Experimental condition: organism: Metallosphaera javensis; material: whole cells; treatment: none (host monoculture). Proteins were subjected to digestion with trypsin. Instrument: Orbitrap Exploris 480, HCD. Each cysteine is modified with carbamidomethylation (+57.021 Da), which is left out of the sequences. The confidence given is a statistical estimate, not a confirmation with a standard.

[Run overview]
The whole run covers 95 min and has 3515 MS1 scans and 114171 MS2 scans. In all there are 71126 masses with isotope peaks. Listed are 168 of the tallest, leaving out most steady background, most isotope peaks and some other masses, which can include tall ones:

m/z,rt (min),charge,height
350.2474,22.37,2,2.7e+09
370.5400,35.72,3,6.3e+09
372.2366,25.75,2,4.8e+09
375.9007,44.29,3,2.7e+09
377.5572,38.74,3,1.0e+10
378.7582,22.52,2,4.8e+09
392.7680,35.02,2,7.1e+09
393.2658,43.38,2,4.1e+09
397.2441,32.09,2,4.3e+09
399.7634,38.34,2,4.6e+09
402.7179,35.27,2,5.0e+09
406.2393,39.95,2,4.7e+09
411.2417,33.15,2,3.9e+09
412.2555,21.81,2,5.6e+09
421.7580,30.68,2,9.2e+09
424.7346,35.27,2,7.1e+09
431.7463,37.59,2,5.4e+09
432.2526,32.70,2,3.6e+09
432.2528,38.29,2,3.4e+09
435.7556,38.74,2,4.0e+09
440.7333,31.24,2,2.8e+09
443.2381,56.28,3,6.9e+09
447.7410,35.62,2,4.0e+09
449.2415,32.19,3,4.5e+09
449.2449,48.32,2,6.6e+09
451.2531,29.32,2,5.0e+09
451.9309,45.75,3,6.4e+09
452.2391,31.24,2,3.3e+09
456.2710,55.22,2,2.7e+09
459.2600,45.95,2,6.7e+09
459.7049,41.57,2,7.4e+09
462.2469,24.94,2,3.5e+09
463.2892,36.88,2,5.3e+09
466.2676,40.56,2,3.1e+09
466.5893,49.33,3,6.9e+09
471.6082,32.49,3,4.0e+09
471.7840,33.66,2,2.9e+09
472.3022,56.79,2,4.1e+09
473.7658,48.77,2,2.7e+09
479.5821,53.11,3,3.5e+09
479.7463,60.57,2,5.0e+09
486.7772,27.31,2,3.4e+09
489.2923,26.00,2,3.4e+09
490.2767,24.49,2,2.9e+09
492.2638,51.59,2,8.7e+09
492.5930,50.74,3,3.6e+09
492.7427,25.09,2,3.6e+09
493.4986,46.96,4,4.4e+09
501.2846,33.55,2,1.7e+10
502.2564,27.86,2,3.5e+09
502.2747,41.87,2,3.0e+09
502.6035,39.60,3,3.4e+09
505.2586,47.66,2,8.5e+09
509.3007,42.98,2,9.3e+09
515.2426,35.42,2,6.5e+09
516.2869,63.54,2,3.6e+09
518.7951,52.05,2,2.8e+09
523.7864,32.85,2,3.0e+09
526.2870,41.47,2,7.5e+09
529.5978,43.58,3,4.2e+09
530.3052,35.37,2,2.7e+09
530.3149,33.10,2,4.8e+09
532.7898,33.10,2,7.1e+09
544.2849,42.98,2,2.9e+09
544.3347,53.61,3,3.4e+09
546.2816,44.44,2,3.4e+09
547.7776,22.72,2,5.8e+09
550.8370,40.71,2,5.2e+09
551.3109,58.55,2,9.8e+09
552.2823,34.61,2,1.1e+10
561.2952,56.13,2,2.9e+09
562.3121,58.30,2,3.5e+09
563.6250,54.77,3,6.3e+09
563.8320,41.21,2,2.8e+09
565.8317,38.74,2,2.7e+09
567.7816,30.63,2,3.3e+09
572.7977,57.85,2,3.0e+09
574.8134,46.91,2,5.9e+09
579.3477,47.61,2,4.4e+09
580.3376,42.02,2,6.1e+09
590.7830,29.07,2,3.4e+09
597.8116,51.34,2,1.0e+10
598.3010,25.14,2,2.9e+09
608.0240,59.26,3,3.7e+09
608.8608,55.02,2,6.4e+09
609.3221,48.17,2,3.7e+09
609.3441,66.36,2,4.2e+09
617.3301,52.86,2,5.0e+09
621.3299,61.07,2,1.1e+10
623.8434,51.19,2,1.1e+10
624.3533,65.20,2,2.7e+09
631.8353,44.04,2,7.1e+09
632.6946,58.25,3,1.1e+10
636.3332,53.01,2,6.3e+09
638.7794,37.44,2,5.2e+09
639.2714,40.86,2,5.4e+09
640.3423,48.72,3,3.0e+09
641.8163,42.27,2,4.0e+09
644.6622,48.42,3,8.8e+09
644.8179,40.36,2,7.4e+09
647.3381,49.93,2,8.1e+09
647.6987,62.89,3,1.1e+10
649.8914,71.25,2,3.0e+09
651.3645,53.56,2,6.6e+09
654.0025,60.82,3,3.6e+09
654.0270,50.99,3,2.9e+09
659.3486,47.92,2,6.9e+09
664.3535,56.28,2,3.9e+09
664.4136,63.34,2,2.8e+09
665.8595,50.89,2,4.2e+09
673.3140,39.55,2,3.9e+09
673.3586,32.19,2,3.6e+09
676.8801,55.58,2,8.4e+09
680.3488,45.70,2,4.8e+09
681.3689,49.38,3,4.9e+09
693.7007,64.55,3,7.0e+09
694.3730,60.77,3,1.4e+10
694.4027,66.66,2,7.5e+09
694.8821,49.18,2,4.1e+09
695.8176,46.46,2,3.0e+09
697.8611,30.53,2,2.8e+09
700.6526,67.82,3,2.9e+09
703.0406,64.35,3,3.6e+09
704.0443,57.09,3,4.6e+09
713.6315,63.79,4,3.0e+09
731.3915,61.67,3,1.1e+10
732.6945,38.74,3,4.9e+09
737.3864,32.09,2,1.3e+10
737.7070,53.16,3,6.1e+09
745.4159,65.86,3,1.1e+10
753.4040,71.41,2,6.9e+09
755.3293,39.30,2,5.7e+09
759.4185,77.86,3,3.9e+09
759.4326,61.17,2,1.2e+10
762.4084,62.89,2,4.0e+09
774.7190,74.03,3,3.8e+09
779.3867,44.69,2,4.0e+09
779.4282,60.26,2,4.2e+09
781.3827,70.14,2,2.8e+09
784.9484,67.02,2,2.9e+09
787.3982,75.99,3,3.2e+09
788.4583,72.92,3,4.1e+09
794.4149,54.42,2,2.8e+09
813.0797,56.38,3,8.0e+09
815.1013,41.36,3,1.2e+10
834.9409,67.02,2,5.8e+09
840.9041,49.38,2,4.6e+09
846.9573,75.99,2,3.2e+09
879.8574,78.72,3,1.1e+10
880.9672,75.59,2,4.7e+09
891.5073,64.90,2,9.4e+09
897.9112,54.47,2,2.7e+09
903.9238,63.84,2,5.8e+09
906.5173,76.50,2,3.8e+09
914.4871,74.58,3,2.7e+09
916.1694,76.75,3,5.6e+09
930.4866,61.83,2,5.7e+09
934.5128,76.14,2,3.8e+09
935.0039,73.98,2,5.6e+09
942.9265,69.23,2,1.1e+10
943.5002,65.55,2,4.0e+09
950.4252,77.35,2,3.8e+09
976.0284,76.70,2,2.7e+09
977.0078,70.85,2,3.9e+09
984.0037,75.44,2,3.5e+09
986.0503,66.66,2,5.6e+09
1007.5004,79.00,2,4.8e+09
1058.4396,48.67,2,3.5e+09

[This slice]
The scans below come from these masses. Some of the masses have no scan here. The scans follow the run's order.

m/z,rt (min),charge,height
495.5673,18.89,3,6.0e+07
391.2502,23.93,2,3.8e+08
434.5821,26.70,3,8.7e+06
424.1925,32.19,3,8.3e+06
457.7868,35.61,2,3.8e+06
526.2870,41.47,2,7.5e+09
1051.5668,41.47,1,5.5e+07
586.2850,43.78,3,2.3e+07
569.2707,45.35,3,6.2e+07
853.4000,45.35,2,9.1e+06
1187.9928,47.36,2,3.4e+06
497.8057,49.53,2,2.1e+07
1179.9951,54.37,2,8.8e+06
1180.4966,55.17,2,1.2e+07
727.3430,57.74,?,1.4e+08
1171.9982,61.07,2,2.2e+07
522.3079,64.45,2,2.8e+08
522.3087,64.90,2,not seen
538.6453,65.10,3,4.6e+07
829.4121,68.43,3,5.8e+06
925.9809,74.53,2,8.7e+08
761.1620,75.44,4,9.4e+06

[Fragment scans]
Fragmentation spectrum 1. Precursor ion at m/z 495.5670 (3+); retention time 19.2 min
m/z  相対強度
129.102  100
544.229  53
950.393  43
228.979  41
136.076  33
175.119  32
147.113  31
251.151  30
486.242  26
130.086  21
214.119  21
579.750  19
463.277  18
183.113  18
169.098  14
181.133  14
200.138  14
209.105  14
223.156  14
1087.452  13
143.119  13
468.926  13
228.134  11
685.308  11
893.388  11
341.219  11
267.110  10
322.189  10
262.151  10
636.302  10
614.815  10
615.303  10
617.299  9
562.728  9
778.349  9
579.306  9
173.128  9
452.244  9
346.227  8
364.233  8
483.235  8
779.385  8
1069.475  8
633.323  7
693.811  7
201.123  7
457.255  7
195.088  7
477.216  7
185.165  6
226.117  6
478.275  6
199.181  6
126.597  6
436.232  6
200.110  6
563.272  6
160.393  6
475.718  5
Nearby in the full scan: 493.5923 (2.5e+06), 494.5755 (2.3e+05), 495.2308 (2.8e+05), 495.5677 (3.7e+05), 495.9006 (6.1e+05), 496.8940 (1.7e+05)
ID: unidentified

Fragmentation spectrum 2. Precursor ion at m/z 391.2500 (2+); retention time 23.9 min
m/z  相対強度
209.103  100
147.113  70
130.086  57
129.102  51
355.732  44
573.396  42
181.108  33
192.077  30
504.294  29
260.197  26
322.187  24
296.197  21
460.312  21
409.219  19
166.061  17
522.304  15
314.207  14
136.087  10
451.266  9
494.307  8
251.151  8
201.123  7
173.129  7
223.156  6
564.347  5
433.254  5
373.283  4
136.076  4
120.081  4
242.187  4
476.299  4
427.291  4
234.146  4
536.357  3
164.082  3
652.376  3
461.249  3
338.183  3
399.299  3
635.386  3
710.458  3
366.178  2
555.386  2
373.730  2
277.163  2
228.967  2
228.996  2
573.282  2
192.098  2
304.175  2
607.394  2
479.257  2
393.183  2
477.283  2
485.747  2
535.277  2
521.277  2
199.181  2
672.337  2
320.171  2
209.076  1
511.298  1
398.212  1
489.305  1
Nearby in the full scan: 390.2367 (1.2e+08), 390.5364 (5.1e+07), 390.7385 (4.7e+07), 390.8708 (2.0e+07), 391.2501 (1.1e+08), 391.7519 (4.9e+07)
ID: AHISLIK
Confidence: almost certain
Labelled peaks:
129.102  y1-H2O
130.086  y1-NH3
147.113  y1
173.129  int IS-CO
181.108  a2
201.123  int IS
209.103  b2
223.156  int HI-CO
242.187  y2-H2O
251.151  int HI
260.197  y2
296.197  int ISL-H2O
304.175  b3-H2O
314.207  int ISL
320.171  int HIS-H2O
322.187  b3
338.183  int HIS
355.732  y6++
373.283  y3
409.219  b4
427.291  int ISLI
451.266  int HISL
460.312  y4
494.307  a5
504.294  b5-H2O
522.304  b5
555.386  y5-H2O
573.396  y5
607.394  a6
635.386  b6
710.458  y6

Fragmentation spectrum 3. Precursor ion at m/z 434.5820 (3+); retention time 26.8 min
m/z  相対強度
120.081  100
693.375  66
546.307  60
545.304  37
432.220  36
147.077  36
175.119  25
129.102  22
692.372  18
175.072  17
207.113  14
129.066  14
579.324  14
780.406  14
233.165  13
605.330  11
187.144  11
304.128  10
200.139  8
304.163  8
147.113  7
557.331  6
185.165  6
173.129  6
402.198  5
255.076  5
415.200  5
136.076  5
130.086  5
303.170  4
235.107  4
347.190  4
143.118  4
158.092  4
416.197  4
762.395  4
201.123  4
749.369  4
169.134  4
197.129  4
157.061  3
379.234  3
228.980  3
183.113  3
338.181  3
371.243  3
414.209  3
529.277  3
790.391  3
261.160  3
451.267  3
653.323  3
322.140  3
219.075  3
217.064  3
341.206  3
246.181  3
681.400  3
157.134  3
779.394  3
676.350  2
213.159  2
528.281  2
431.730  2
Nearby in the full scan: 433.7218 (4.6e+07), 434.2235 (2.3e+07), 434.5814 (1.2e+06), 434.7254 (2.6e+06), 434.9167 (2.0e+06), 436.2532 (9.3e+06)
ID: none found

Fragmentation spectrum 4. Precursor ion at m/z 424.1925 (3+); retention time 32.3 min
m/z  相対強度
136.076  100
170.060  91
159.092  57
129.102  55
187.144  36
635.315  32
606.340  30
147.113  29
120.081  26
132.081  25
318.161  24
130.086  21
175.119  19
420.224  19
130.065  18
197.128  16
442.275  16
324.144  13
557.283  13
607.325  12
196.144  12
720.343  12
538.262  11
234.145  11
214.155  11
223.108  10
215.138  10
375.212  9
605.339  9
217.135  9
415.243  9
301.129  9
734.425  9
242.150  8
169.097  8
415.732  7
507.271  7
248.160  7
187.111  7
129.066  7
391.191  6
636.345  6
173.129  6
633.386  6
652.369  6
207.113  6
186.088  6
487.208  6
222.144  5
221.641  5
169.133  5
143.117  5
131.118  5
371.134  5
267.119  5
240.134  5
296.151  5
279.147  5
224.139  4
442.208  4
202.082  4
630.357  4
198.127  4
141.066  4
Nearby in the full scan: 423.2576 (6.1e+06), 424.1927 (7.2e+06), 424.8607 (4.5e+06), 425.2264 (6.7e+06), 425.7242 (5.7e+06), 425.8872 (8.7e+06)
ID: WGGSYYHWSK
Confidence: almost certain
Labelled peaks:
129.102  y1-H2O
130.086  y1-NH3
136.076  Y immonium
147.113  y1
159.092  W immonium
202.082  int GGS
234.145  y2
279.147  y4++
301.129  b3
420.224  y3
442.208  y6++
487.208  int YHW
557.283  y4
720.343  y5

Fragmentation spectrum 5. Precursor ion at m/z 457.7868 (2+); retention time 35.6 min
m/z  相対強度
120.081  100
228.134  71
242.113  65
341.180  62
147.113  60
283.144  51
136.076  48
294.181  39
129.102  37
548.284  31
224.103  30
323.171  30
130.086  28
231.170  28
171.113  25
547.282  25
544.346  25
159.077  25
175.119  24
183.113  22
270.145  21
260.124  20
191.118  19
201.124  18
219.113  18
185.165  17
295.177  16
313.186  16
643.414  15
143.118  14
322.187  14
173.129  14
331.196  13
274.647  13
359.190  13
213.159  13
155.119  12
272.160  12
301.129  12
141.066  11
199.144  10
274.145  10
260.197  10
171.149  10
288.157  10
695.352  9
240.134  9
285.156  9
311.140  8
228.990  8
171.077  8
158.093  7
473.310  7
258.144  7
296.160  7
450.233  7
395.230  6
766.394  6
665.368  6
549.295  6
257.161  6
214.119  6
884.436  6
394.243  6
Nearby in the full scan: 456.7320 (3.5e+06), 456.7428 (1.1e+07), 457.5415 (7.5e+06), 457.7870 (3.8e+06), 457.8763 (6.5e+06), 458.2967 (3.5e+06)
ID: TGLVAGGVLK
Confidence: highly likely
Labelled peaks:
129.102  y1-H2O
130.086  y1-NH3
141.066  b2-H2O
147.113  y1
159.077  b2
260.197  y2
272.160  b3
473.310  y5
544.346  y6
643.414  y7

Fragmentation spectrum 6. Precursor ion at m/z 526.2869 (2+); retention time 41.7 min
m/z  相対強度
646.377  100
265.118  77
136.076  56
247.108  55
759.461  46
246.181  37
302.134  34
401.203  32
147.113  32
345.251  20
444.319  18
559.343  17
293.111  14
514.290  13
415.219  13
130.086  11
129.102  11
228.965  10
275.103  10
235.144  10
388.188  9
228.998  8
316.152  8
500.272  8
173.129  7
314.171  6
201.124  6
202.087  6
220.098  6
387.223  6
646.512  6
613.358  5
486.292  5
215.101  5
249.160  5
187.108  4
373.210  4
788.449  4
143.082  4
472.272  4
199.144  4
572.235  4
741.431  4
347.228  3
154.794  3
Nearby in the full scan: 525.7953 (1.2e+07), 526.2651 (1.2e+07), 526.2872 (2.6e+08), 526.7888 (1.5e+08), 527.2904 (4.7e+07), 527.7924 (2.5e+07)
ID: EYLSDVVVK
Confidence: almost certain
Labelled peaks:
129.102  y1-H2O
130.086  y1-NH3
136.076  Y immonium
147.113  y1
173.129  int LS-CO
187.108  int DV-CO
199.144  int VV
201.124  int LS
215.101  int DV
246.181  y2
265.118  a2
275.103  b2-H2O
293.111  b2
302.134  int SDV
314.171  int DVV
316.152  int LSD
345.251  y3
388.188  b3-H2O
401.203  int SDVV
415.219  int LSDV
444.319  y4
559.343  y5
646.377  y6
759.461  y7

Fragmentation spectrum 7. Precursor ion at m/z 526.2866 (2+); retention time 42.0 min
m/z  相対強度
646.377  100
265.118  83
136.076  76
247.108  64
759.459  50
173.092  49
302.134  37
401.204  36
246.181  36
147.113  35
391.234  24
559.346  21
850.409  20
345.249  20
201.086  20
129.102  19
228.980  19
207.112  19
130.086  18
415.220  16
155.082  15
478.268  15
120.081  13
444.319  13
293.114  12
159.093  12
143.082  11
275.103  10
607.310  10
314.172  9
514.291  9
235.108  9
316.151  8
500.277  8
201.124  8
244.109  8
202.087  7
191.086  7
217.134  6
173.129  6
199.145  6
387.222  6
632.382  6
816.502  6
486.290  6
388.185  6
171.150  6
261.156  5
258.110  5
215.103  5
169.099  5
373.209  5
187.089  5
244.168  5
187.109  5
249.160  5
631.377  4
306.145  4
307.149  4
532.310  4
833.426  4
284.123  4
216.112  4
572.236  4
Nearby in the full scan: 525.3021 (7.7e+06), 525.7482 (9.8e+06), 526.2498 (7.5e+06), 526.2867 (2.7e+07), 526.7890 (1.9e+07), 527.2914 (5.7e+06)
Same precursor as scan 6 and at about the same time. The peaks in common include scan 6's b2, y1, y2, y3, y4, y5, y6 and y7.
ID: EYLSDVVVK
Confidence: almost certain
Labelled peaks:
129.102  y1-H2O
130.086  y1-NH3
136.076  Y immonium
147.113  y1
171.150  int VV-CO
173.129  int LS-CO
187.109  int DV-CO
199.145  int VV
201.124  int LS
215.103  int DV
246.181  y2
265.118  a2
275.103  b2-H2O
284.123  int SDV-H2O
293.114  b2
302.134  int SDV
314.172  int DVV
316.151  int LSD
345.249  y3
388.185  b3-H2O
401.204  int SDVV
415.220  int LSDV
444.319  y4
559.346  y5
646.377  y6
759.459  y7
Likely co-fragmented peptide: AEGWESPFK [z=2] - b2 201.086, b3 258.110, y3 391.234, y4 478.268, y5 607.310, y7 850.409

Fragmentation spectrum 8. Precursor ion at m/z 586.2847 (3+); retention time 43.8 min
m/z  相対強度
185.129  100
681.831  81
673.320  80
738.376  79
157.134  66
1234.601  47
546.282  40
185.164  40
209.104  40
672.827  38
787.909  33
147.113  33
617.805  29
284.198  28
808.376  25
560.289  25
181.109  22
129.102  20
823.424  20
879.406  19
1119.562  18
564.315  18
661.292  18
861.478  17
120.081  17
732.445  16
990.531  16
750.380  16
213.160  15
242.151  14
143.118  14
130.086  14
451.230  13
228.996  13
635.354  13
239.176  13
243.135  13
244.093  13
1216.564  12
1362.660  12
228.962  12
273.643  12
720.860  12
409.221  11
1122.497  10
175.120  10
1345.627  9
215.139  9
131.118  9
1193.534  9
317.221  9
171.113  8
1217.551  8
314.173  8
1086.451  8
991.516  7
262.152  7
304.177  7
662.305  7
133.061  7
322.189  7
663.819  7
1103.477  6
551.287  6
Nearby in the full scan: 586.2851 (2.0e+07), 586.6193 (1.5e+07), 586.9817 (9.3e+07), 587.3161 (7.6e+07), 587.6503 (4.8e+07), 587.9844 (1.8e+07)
ID: HAIELADQAFDHFSR
Confidence: almost certain
Labelled peaks:
120.081  F immonium
175.120  y1
181.109  a2
209.104  b2
262.152  y2
273.643  y4++
304.177  b3-H2O
314.173  int AIE
322.189  b3
409.221  y3
451.230  b4
546.282  y4
564.315  b5
635.354  b6
750.380  b7
808.376  y6
879.406  y7
1122.497  y9
1193.534  y10

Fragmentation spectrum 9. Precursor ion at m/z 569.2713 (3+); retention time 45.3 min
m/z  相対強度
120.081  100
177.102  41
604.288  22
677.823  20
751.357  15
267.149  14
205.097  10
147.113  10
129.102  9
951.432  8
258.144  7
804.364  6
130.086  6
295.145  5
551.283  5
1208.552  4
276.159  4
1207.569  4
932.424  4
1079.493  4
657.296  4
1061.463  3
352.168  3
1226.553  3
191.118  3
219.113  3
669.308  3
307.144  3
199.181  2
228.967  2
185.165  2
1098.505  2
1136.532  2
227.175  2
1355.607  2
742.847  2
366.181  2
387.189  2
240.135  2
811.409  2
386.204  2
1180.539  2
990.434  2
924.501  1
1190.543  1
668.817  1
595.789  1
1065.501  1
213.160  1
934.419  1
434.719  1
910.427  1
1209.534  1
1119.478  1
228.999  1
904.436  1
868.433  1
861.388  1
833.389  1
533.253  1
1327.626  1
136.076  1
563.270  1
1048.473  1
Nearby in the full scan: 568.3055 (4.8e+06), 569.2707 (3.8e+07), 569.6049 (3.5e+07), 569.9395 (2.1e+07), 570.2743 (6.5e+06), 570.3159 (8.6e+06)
ID: GFFFAANREDFQEK
Confidence: almost certain
Labelled peaks:
120.081  F immonium
129.102  y1-H2O
130.086  y1-NH3
147.113  y1
177.102  a2
191.118  int FA-CO
205.097  b2
219.113  int FA
258.144  y2-H2O
267.149  int FF-CO
276.159  y2
295.145  int FF
352.168  b3
366.181  int FFA
386.204  y3-H2O
387.189  y3-NH3
533.253  y8++
551.283  y4
563.270  p-H2O+++
604.288  y10++
668.817  y11-H2O++
669.308  y11-NH3++
677.823  y11++
742.847  y12-NH3++
751.357  y12++
934.419  y7-NH3
1048.473  y8-NH3
1065.501  y8
1136.532  y9
1190.543  y10-NH3
1207.569  y10

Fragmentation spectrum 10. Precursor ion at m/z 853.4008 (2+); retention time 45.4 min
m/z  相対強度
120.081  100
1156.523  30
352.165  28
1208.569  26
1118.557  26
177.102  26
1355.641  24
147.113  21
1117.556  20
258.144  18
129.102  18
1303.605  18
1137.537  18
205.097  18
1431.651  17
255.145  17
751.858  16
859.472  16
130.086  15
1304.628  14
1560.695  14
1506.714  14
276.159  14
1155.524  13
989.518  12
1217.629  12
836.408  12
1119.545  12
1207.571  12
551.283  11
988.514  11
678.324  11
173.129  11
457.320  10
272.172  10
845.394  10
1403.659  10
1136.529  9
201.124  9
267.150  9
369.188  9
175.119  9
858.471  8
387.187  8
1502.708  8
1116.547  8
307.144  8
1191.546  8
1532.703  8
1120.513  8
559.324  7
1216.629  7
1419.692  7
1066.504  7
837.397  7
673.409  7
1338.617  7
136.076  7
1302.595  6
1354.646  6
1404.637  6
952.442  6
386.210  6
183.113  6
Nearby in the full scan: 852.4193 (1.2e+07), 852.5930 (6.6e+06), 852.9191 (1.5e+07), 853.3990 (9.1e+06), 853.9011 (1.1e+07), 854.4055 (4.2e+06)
Same neutral mass as scan 9, in a different charge state and at about the same time. Shared peaks include that scan's b2, b3, y1, y2, y4, y9 and y10.
ID: GFFFAANREDFQEK
Confidence: almost certain
Labelled peaks:
120.081  F immonium
129.102  y1-H2O
130.086  y1-NH3
147.113  y1
177.102  a2
205.097  b2
258.144  y2-H2O
276.159  y2
352.165  b3
386.210  y3-H2O
387.187  y3-NH3
551.283  y4
1136.529  y9
1155.524  b10
1207.571  y10
1302.595  b11
1354.646  y11

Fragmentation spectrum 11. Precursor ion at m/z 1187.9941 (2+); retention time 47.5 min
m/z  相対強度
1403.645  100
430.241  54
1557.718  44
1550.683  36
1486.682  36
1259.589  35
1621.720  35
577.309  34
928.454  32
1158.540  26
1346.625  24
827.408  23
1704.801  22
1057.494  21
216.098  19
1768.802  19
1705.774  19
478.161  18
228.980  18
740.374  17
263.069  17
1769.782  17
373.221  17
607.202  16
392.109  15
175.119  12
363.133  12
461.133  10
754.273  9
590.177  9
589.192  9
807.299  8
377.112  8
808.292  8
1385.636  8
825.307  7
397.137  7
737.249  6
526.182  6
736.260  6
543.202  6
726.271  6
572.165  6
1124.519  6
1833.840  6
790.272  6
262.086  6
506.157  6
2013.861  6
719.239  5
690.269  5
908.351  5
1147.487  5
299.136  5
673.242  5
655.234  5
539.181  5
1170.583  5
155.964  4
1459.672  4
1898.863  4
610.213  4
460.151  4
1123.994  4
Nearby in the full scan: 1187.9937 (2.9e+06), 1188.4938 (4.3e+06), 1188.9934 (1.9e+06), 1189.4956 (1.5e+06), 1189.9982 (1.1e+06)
ID: TNM[Oxidation]DEFAM[Oxidation]GSTTETSYFGPTR
Confidence: almost certain
Labelled peaks:
175.119  y1
216.098  b2
262.086  int NM[Oxidation]
263.069  int M[Oxidation]D
299.136  b3-CH4SO
363.133  b3
373.221  y3
377.112  int NM[Oxidation]D
430.241  y4
460.151  b4-H2O
461.133  b4-NH3
478.161  b4
506.157  int NM[Oxidation]DE
539.181  int M[Oxidation]DEF
543.202  b5-CH4SO
577.309  y5
589.192  b5-H2O
590.177  b5-NH3
607.202  b5
690.269  b6-CH4SO
736.260  b6-H2O
737.249  b6-NH3
740.374  y6
754.273  b6
807.299  b7-H2O
825.307  b7
827.408  y7
908.351  b8-CH4SO
928.454  y8
1057.494  y9
1158.540  y10
1259.589  y11
1346.625  y12
1385.636  y13-H2O
1403.645  y13
1486.682  y14-CH4SO
1550.683  y14
1557.718  y15-CH4SO
1621.720  y15
1768.802  y16
1833.840  y17-CH4SO

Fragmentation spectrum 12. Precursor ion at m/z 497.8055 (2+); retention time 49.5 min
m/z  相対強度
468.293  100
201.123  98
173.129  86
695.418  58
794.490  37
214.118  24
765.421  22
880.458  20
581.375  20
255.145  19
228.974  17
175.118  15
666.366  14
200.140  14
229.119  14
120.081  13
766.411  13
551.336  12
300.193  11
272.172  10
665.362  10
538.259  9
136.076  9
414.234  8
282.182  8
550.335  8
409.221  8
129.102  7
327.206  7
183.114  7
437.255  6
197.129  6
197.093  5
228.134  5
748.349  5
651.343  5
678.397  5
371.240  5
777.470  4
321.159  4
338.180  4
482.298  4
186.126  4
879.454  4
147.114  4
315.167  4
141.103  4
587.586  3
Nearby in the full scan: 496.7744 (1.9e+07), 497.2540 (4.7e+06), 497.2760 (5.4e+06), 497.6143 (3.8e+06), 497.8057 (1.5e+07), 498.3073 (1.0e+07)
ID: SLVNIPVPR
Confidence: almost certain
Labelled peaks:
173.129  a2
175.118  y1
183.114  b2-H2O
186.126  int VN-CO
197.129  int PV
200.140  int NI-CO
201.123  b2
214.118  int VN
228.134  int NI
255.145  y2-NH3
272.172  y2
282.182  b3-H2O
300.193  b3
371.240  y3
414.234  b4
468.293  y4
581.375  y5
678.397  y6-NH3
695.418  y6
777.470  y7-NH3
794.490  y7

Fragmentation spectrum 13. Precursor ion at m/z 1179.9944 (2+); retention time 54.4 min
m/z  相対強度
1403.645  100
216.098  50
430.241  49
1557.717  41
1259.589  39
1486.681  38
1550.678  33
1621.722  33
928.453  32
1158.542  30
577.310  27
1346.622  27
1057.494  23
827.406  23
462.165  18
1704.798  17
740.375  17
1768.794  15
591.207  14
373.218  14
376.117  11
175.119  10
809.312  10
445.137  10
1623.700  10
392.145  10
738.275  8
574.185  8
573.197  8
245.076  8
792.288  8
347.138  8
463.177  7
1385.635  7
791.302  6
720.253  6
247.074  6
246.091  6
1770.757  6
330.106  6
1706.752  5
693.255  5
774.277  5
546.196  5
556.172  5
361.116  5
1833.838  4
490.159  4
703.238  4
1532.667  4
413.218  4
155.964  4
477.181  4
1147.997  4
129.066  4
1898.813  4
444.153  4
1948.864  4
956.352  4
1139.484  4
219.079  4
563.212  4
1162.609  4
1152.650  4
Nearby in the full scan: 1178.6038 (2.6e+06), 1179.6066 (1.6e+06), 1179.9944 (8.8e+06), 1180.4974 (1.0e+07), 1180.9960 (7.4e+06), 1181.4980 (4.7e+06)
Relative to scan 11, this peptide measures about 16.00 Da lighter. Recurring here: scan 11's y9, y10, y11, y12, y13, y14, y15 and y16. Moved by the same mass: that scan's b3 to 347.138, b4 to 462.165, b5 to 591.207, b6 to 738.275, b7 to 809.312.
ID: TNMDEFAM[Oxidation]GSTTETSYFGPTR
Confidence: almost certain
Labelled peaks:
175.119  y1
216.098  b2
219.079  int AM[Oxidation]
245.076  int DE
246.091  int NM
247.074  int MD
347.138  b3
361.116  int NMD
373.218  y3
376.117  int MDE
392.145  int DEF
413.218  y4-NH3
430.241  y4
444.153  b4-H2O
445.137  b4-NH3
462.165  b4
490.159  int NMDE
563.212  a5
573.197  b5-H2O
574.185  b5-NH3
577.310  y5
591.207  b5
738.275  b6
740.375  y6
791.302  b7-H2O
792.288  b7-NH3
809.312  b7
827.406  y7
928.453  y8
956.352  b8
1057.494  y9
1147.997  p-CH4SO++
1158.542  y10
1259.589  y11
1346.622  y12
1385.635  y13-H2O
1403.645  y13
1486.681  y14-CH4SO
1532.667  y14-H2O
1550.678  y14
1557.717  y15-CH4SO
1621.722  y15
1768.794  y16
1833.838  y17-CH4SO
1948.864  y18-CH4SO

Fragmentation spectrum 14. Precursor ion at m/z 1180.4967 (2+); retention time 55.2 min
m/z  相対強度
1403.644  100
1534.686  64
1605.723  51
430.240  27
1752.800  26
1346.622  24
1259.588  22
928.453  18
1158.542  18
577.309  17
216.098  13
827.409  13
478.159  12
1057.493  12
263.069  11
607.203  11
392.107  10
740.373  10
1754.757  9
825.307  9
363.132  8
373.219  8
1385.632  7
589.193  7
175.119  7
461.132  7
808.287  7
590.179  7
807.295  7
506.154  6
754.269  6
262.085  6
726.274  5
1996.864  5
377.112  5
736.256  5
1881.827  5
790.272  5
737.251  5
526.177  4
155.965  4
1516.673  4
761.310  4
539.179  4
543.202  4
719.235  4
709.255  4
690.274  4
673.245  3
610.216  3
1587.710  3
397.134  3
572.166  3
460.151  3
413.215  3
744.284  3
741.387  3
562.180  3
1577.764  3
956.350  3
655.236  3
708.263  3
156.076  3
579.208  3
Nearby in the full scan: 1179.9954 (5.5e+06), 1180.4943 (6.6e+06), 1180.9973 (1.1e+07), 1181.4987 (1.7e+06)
ID: TNM[Oxidation]DEFAMGSTTETSYFGPTR as its M+1 isotope
Confidence: almost certain
Labelled peaks:
175.119  y1
216.098  b2
262.085  int NM[Oxidation]
263.069  int M[Oxidation]D
363.132  b3
373.219  y3
377.112  int NM[Oxidation]D
413.215  y4-NH3
430.240  y4
460.151  b4-H2O
461.132  b4-NH3
478.159  b4
506.154  int NM[Oxidation]DE
539.179  int M[Oxidation]DEF
543.202  b5-CH4SO
577.309  y5
579.208  a5
589.193  b5-H2O
590.179  b5-NH3
607.203  b5
690.274  b6-CH4SO
726.274  a6
736.256  b6-H2O
737.251  b6-NH3
740.373  y6
754.269  b6
761.310  b7-CH4SO
807.295  b7-H2O
808.287  b7-NH3
825.307  b7
827.409  y7
928.453  y8
956.350  b8
1057.493  y9
1158.542  y10
1259.588  y11
1346.622  y12
1385.632  y13-H2O
1403.644  y13
1516.673  y14-H2O
1534.686  y14
1587.710  y15-H2O
1605.723  y15
1752.800  y16
1881.827  y17
1996.864  y18

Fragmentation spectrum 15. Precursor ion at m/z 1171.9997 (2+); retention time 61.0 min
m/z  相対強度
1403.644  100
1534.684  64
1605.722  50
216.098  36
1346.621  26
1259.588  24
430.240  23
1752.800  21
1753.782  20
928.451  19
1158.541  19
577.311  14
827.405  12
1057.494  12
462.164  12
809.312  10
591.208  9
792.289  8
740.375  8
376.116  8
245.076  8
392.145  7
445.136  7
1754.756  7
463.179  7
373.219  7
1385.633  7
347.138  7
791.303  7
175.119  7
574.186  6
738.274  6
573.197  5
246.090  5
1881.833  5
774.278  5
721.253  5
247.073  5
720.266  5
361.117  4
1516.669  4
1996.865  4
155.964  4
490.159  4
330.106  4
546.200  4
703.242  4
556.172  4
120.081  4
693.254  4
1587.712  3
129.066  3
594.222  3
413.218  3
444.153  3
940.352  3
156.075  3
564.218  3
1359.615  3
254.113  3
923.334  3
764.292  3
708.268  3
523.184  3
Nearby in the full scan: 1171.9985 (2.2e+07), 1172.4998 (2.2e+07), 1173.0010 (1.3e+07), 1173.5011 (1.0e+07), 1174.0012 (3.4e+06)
Relative to scan 13, the neutral mass is about 15.99 Da lighter. Shared peaks include that scan's y6, y7, y8, y9, y10, y11, y12 and y13. Moved by the same mass: that scan's b8 to 940.352, y14 to 1534.684, y15 to 1605.722, y16 to 1752.800.
ID: TNMDEFAMGSTTETSYFGPTR
Confidence: almost certain
Labelled peaks:
120.081  F immonium
175.119  y1
216.098  b2
245.076  int DE
246.090  int NM
247.073  int MD
347.138  b3
361.117  int NMD
373.219  y3
376.116  int MDE
392.145  int DEF
413.218  y4-NH3
430.240  y4
444.153  b4-H2O
445.136  b4-NH3
462.164  b4
463.179  int DEFA
490.159  int NMDE
523.184  int MDEF
573.197  b5-H2O
574.186  b5-NH3
577.311  y5
591.208  b5
720.266  b6-H2O
721.253  b6-NH3
738.274  b6
740.375  y6
791.303  b7-H2O
792.289  b7-NH3
809.312  b7
827.405  y7
923.334  b8-NH3
928.451  y8
940.352  b8
1057.494  y9
1158.541  y10
1259.588  y11
1346.621  y12
1385.633  y13-H2O
1403.644  y13
1516.669  y14-H2O
1534.684  y14
1587.712  y15-H2O
1605.722  y15
1752.800  y16
1881.833  y17
1996.865  y18

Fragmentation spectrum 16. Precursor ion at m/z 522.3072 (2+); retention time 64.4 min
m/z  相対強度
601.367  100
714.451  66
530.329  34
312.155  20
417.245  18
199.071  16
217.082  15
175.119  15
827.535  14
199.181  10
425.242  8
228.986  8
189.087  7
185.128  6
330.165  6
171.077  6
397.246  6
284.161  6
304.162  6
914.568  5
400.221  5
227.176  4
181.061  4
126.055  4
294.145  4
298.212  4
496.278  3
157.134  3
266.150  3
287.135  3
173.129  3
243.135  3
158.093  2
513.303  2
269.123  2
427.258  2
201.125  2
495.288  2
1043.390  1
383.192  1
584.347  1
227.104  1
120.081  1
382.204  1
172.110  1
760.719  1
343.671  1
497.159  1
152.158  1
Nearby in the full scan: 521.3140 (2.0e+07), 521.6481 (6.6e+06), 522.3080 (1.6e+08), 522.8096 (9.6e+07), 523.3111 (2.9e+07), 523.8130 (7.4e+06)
ID: ESIIALLER
Confidence: almost certain
Labelled peaks:
157.134  int IA-CO
158.093  y1-NH3
173.129  int SI-CO
175.119  y1
185.128  int IA
189.087  a2
199.071  b2-H2O
199.181  int II-CO
201.125  int SI
217.082  b2
227.176  int II
243.135  int LE
287.135  y2-NH3
298.212  int IIA
304.162  y2
312.155  b3-H2O
330.165  b3
400.221  y3-NH3
417.245  y3
425.242  b4-H2O
427.258  int ALLE
496.278  b5-H2O
513.303  p-H2O++
530.329  y4
601.367  y5
714.451  y6
827.535  y7
914.568  y8

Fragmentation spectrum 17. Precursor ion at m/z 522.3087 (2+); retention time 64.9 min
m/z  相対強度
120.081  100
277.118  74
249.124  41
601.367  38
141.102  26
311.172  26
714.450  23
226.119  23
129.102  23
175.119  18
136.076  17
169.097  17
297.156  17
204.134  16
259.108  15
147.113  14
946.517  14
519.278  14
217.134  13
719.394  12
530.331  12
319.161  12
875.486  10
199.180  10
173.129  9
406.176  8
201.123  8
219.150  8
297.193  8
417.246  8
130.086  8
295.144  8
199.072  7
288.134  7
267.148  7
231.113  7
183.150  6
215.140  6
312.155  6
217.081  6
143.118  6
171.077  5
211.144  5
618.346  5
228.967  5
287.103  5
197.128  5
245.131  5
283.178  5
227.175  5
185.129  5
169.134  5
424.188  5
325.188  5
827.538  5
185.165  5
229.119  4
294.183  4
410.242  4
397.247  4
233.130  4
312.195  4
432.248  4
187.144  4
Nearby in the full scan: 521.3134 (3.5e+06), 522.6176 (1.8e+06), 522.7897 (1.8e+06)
The same precursor as scan 16 and at about the same time. Recurring here: that scan's b2, y1, y3, y4, y5, y6 and y7.
ID: ESIIALLER
Confidence: almost certain
Labelled peaks:
175.119  y1
199.072  b2-H2O
217.081  b2
312.155  b3-H2O
417.246  y3
530.331  y4
601.367  y5
714.450  y6
827.538  y7

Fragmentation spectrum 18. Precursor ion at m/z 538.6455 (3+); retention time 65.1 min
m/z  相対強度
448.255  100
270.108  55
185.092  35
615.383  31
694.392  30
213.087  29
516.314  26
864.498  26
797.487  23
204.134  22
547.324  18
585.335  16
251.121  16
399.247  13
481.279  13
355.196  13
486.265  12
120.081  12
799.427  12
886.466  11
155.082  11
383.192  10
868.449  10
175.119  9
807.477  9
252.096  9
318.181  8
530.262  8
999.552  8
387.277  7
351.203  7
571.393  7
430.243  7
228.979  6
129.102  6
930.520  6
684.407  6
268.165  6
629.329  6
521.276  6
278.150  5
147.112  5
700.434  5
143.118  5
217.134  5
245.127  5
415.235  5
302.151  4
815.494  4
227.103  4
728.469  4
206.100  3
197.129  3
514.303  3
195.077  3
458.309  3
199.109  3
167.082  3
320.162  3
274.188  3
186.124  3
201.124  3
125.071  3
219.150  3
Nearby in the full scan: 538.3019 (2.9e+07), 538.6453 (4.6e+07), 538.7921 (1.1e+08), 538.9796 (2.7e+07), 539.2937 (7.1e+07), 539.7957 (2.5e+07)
ID: SRLEVVDSLVELVR
Confidence: almost certain
Labelled peaks:
175.119  y1
274.188  y2
387.277  y3
399.247  y7-H2O++
486.265  b4
516.314  y4
585.335  b5
615.383  y5
684.407  b6
728.469  y6
797.487  y7-H2O
799.427  b7
815.494  y7
868.449  b8-H2O
886.466  b8
930.520  y8
999.552  b9

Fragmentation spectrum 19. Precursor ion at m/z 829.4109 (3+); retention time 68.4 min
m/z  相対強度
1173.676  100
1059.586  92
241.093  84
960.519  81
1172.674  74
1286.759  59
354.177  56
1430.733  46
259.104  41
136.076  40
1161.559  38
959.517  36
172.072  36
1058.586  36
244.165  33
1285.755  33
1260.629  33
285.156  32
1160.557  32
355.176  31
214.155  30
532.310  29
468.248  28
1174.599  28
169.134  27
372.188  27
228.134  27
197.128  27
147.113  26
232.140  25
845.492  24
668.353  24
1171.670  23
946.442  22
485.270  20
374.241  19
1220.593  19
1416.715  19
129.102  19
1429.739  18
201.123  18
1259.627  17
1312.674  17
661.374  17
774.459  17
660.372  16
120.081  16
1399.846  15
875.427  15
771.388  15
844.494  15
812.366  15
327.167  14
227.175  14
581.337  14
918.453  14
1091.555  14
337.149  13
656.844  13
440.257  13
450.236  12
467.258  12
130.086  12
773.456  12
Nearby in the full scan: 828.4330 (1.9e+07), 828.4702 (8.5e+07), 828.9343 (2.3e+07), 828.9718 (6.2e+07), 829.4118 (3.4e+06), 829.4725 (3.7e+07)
ID: HVFGNLYDIDPEDLNNEQLLK
Confidence: about even
Labelled peaks:
120.081  F immonium
129.102  y1-H2O
130.086  y1-NH3
136.076  Y immonium
147.113  y1
656.844  y11++
668.353  b6
918.453  a8
946.442  b8
1161.559  b20-H2O++
1312.674  y11

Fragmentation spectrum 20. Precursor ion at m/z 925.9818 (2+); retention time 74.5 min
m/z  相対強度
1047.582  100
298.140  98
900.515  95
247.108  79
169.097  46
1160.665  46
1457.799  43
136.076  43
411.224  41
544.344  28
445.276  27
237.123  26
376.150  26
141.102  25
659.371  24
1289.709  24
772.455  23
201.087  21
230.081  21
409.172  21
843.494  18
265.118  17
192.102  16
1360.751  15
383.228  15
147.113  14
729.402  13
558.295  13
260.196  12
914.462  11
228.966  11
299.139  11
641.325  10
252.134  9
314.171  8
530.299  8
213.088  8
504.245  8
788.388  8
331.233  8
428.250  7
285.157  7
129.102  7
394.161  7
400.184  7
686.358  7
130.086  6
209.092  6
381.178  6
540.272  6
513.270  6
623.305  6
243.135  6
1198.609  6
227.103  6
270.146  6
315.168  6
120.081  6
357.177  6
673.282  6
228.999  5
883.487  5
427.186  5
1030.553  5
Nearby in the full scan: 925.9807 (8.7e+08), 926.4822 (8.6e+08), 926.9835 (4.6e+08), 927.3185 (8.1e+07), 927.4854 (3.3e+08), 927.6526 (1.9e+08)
ID: YTEPAELFGALDVNALK
Confidence: almost certain
Labelled peaks:
120.081  F immonium
129.102  y1-H2O
130.086  y1-NH3
136.076  Y immonium
141.102  int PA-CO
147.113  y1
169.097  int PA
201.087  int AE
209.092  int EP-H2O
227.103  int EP
237.123  a2
243.135  int EL
247.108  b2-H2O
260.196  y2
265.118  b2
285.157  int VNA
298.140  int EPA
314.171  int AEL
331.233  y3
357.177  int GALD
376.150  b3-H2O
394.161  b3
400.184  int DVNA
411.224  int PAEL
428.250  y4-NH3
445.276  y4
544.344  y5
558.295  int PAELF
659.371  y6
673.282  b6-H2O
729.402  y14++
772.455  y7
843.494  y8
883.487  y9-NH3
900.515  y9
1030.553  y10-NH3
1047.582  y10
1160.665  y11
1289.709  y12
1360.751  y13
1457.799  y14

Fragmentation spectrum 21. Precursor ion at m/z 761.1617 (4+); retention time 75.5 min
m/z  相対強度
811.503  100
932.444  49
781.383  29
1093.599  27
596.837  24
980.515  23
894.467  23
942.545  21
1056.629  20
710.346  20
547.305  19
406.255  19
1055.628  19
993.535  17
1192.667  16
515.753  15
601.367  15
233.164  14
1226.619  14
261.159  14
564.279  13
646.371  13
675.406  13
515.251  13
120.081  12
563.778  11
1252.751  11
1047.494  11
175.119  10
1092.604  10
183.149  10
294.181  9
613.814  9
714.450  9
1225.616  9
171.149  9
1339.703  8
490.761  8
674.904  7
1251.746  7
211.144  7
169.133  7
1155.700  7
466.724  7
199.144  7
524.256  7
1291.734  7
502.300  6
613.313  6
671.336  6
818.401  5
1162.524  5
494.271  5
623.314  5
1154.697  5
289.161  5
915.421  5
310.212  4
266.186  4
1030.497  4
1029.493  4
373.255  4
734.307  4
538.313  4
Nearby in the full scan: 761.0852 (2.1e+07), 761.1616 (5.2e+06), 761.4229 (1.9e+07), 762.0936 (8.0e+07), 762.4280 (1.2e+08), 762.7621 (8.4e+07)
ID: no reliable match

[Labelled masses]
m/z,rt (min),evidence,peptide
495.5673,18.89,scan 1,unassigned
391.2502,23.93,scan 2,AHISLIK
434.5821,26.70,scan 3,unassigned
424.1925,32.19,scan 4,WGGSYYHWSK
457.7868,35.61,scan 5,TGLVAGGVLK
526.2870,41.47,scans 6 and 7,EYLSDVVVK
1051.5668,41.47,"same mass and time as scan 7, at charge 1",EYLSDVVVK
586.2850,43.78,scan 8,HAIELADQAFDHFSR
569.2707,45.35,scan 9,GFFFAANREDFQEK
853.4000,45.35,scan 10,GFFFAANREDFQEK
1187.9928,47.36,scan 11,TNM[Oxidation]DEFAM[Oxidation]GSTTETSYFGPTR
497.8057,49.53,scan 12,SLVNIPVPR
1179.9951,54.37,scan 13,TNMDEFAM[Oxidation]GSTTETSYFGPTR
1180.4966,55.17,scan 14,TNM[Oxidation]DEFAMGSTTETSYFGPTR as its M+1 isotope
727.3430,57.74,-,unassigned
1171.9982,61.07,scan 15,TNMDEFAMGSTTETSYFGPTR
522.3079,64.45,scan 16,ESIIALLER
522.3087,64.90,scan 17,ESIIALLER
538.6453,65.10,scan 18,SRLEVVDSLVELVR
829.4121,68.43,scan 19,HVFGNLYDIDPEDLNNEQLLK (uncertain)
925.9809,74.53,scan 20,YTEPAELFGALDVNALK
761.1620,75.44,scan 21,unassigned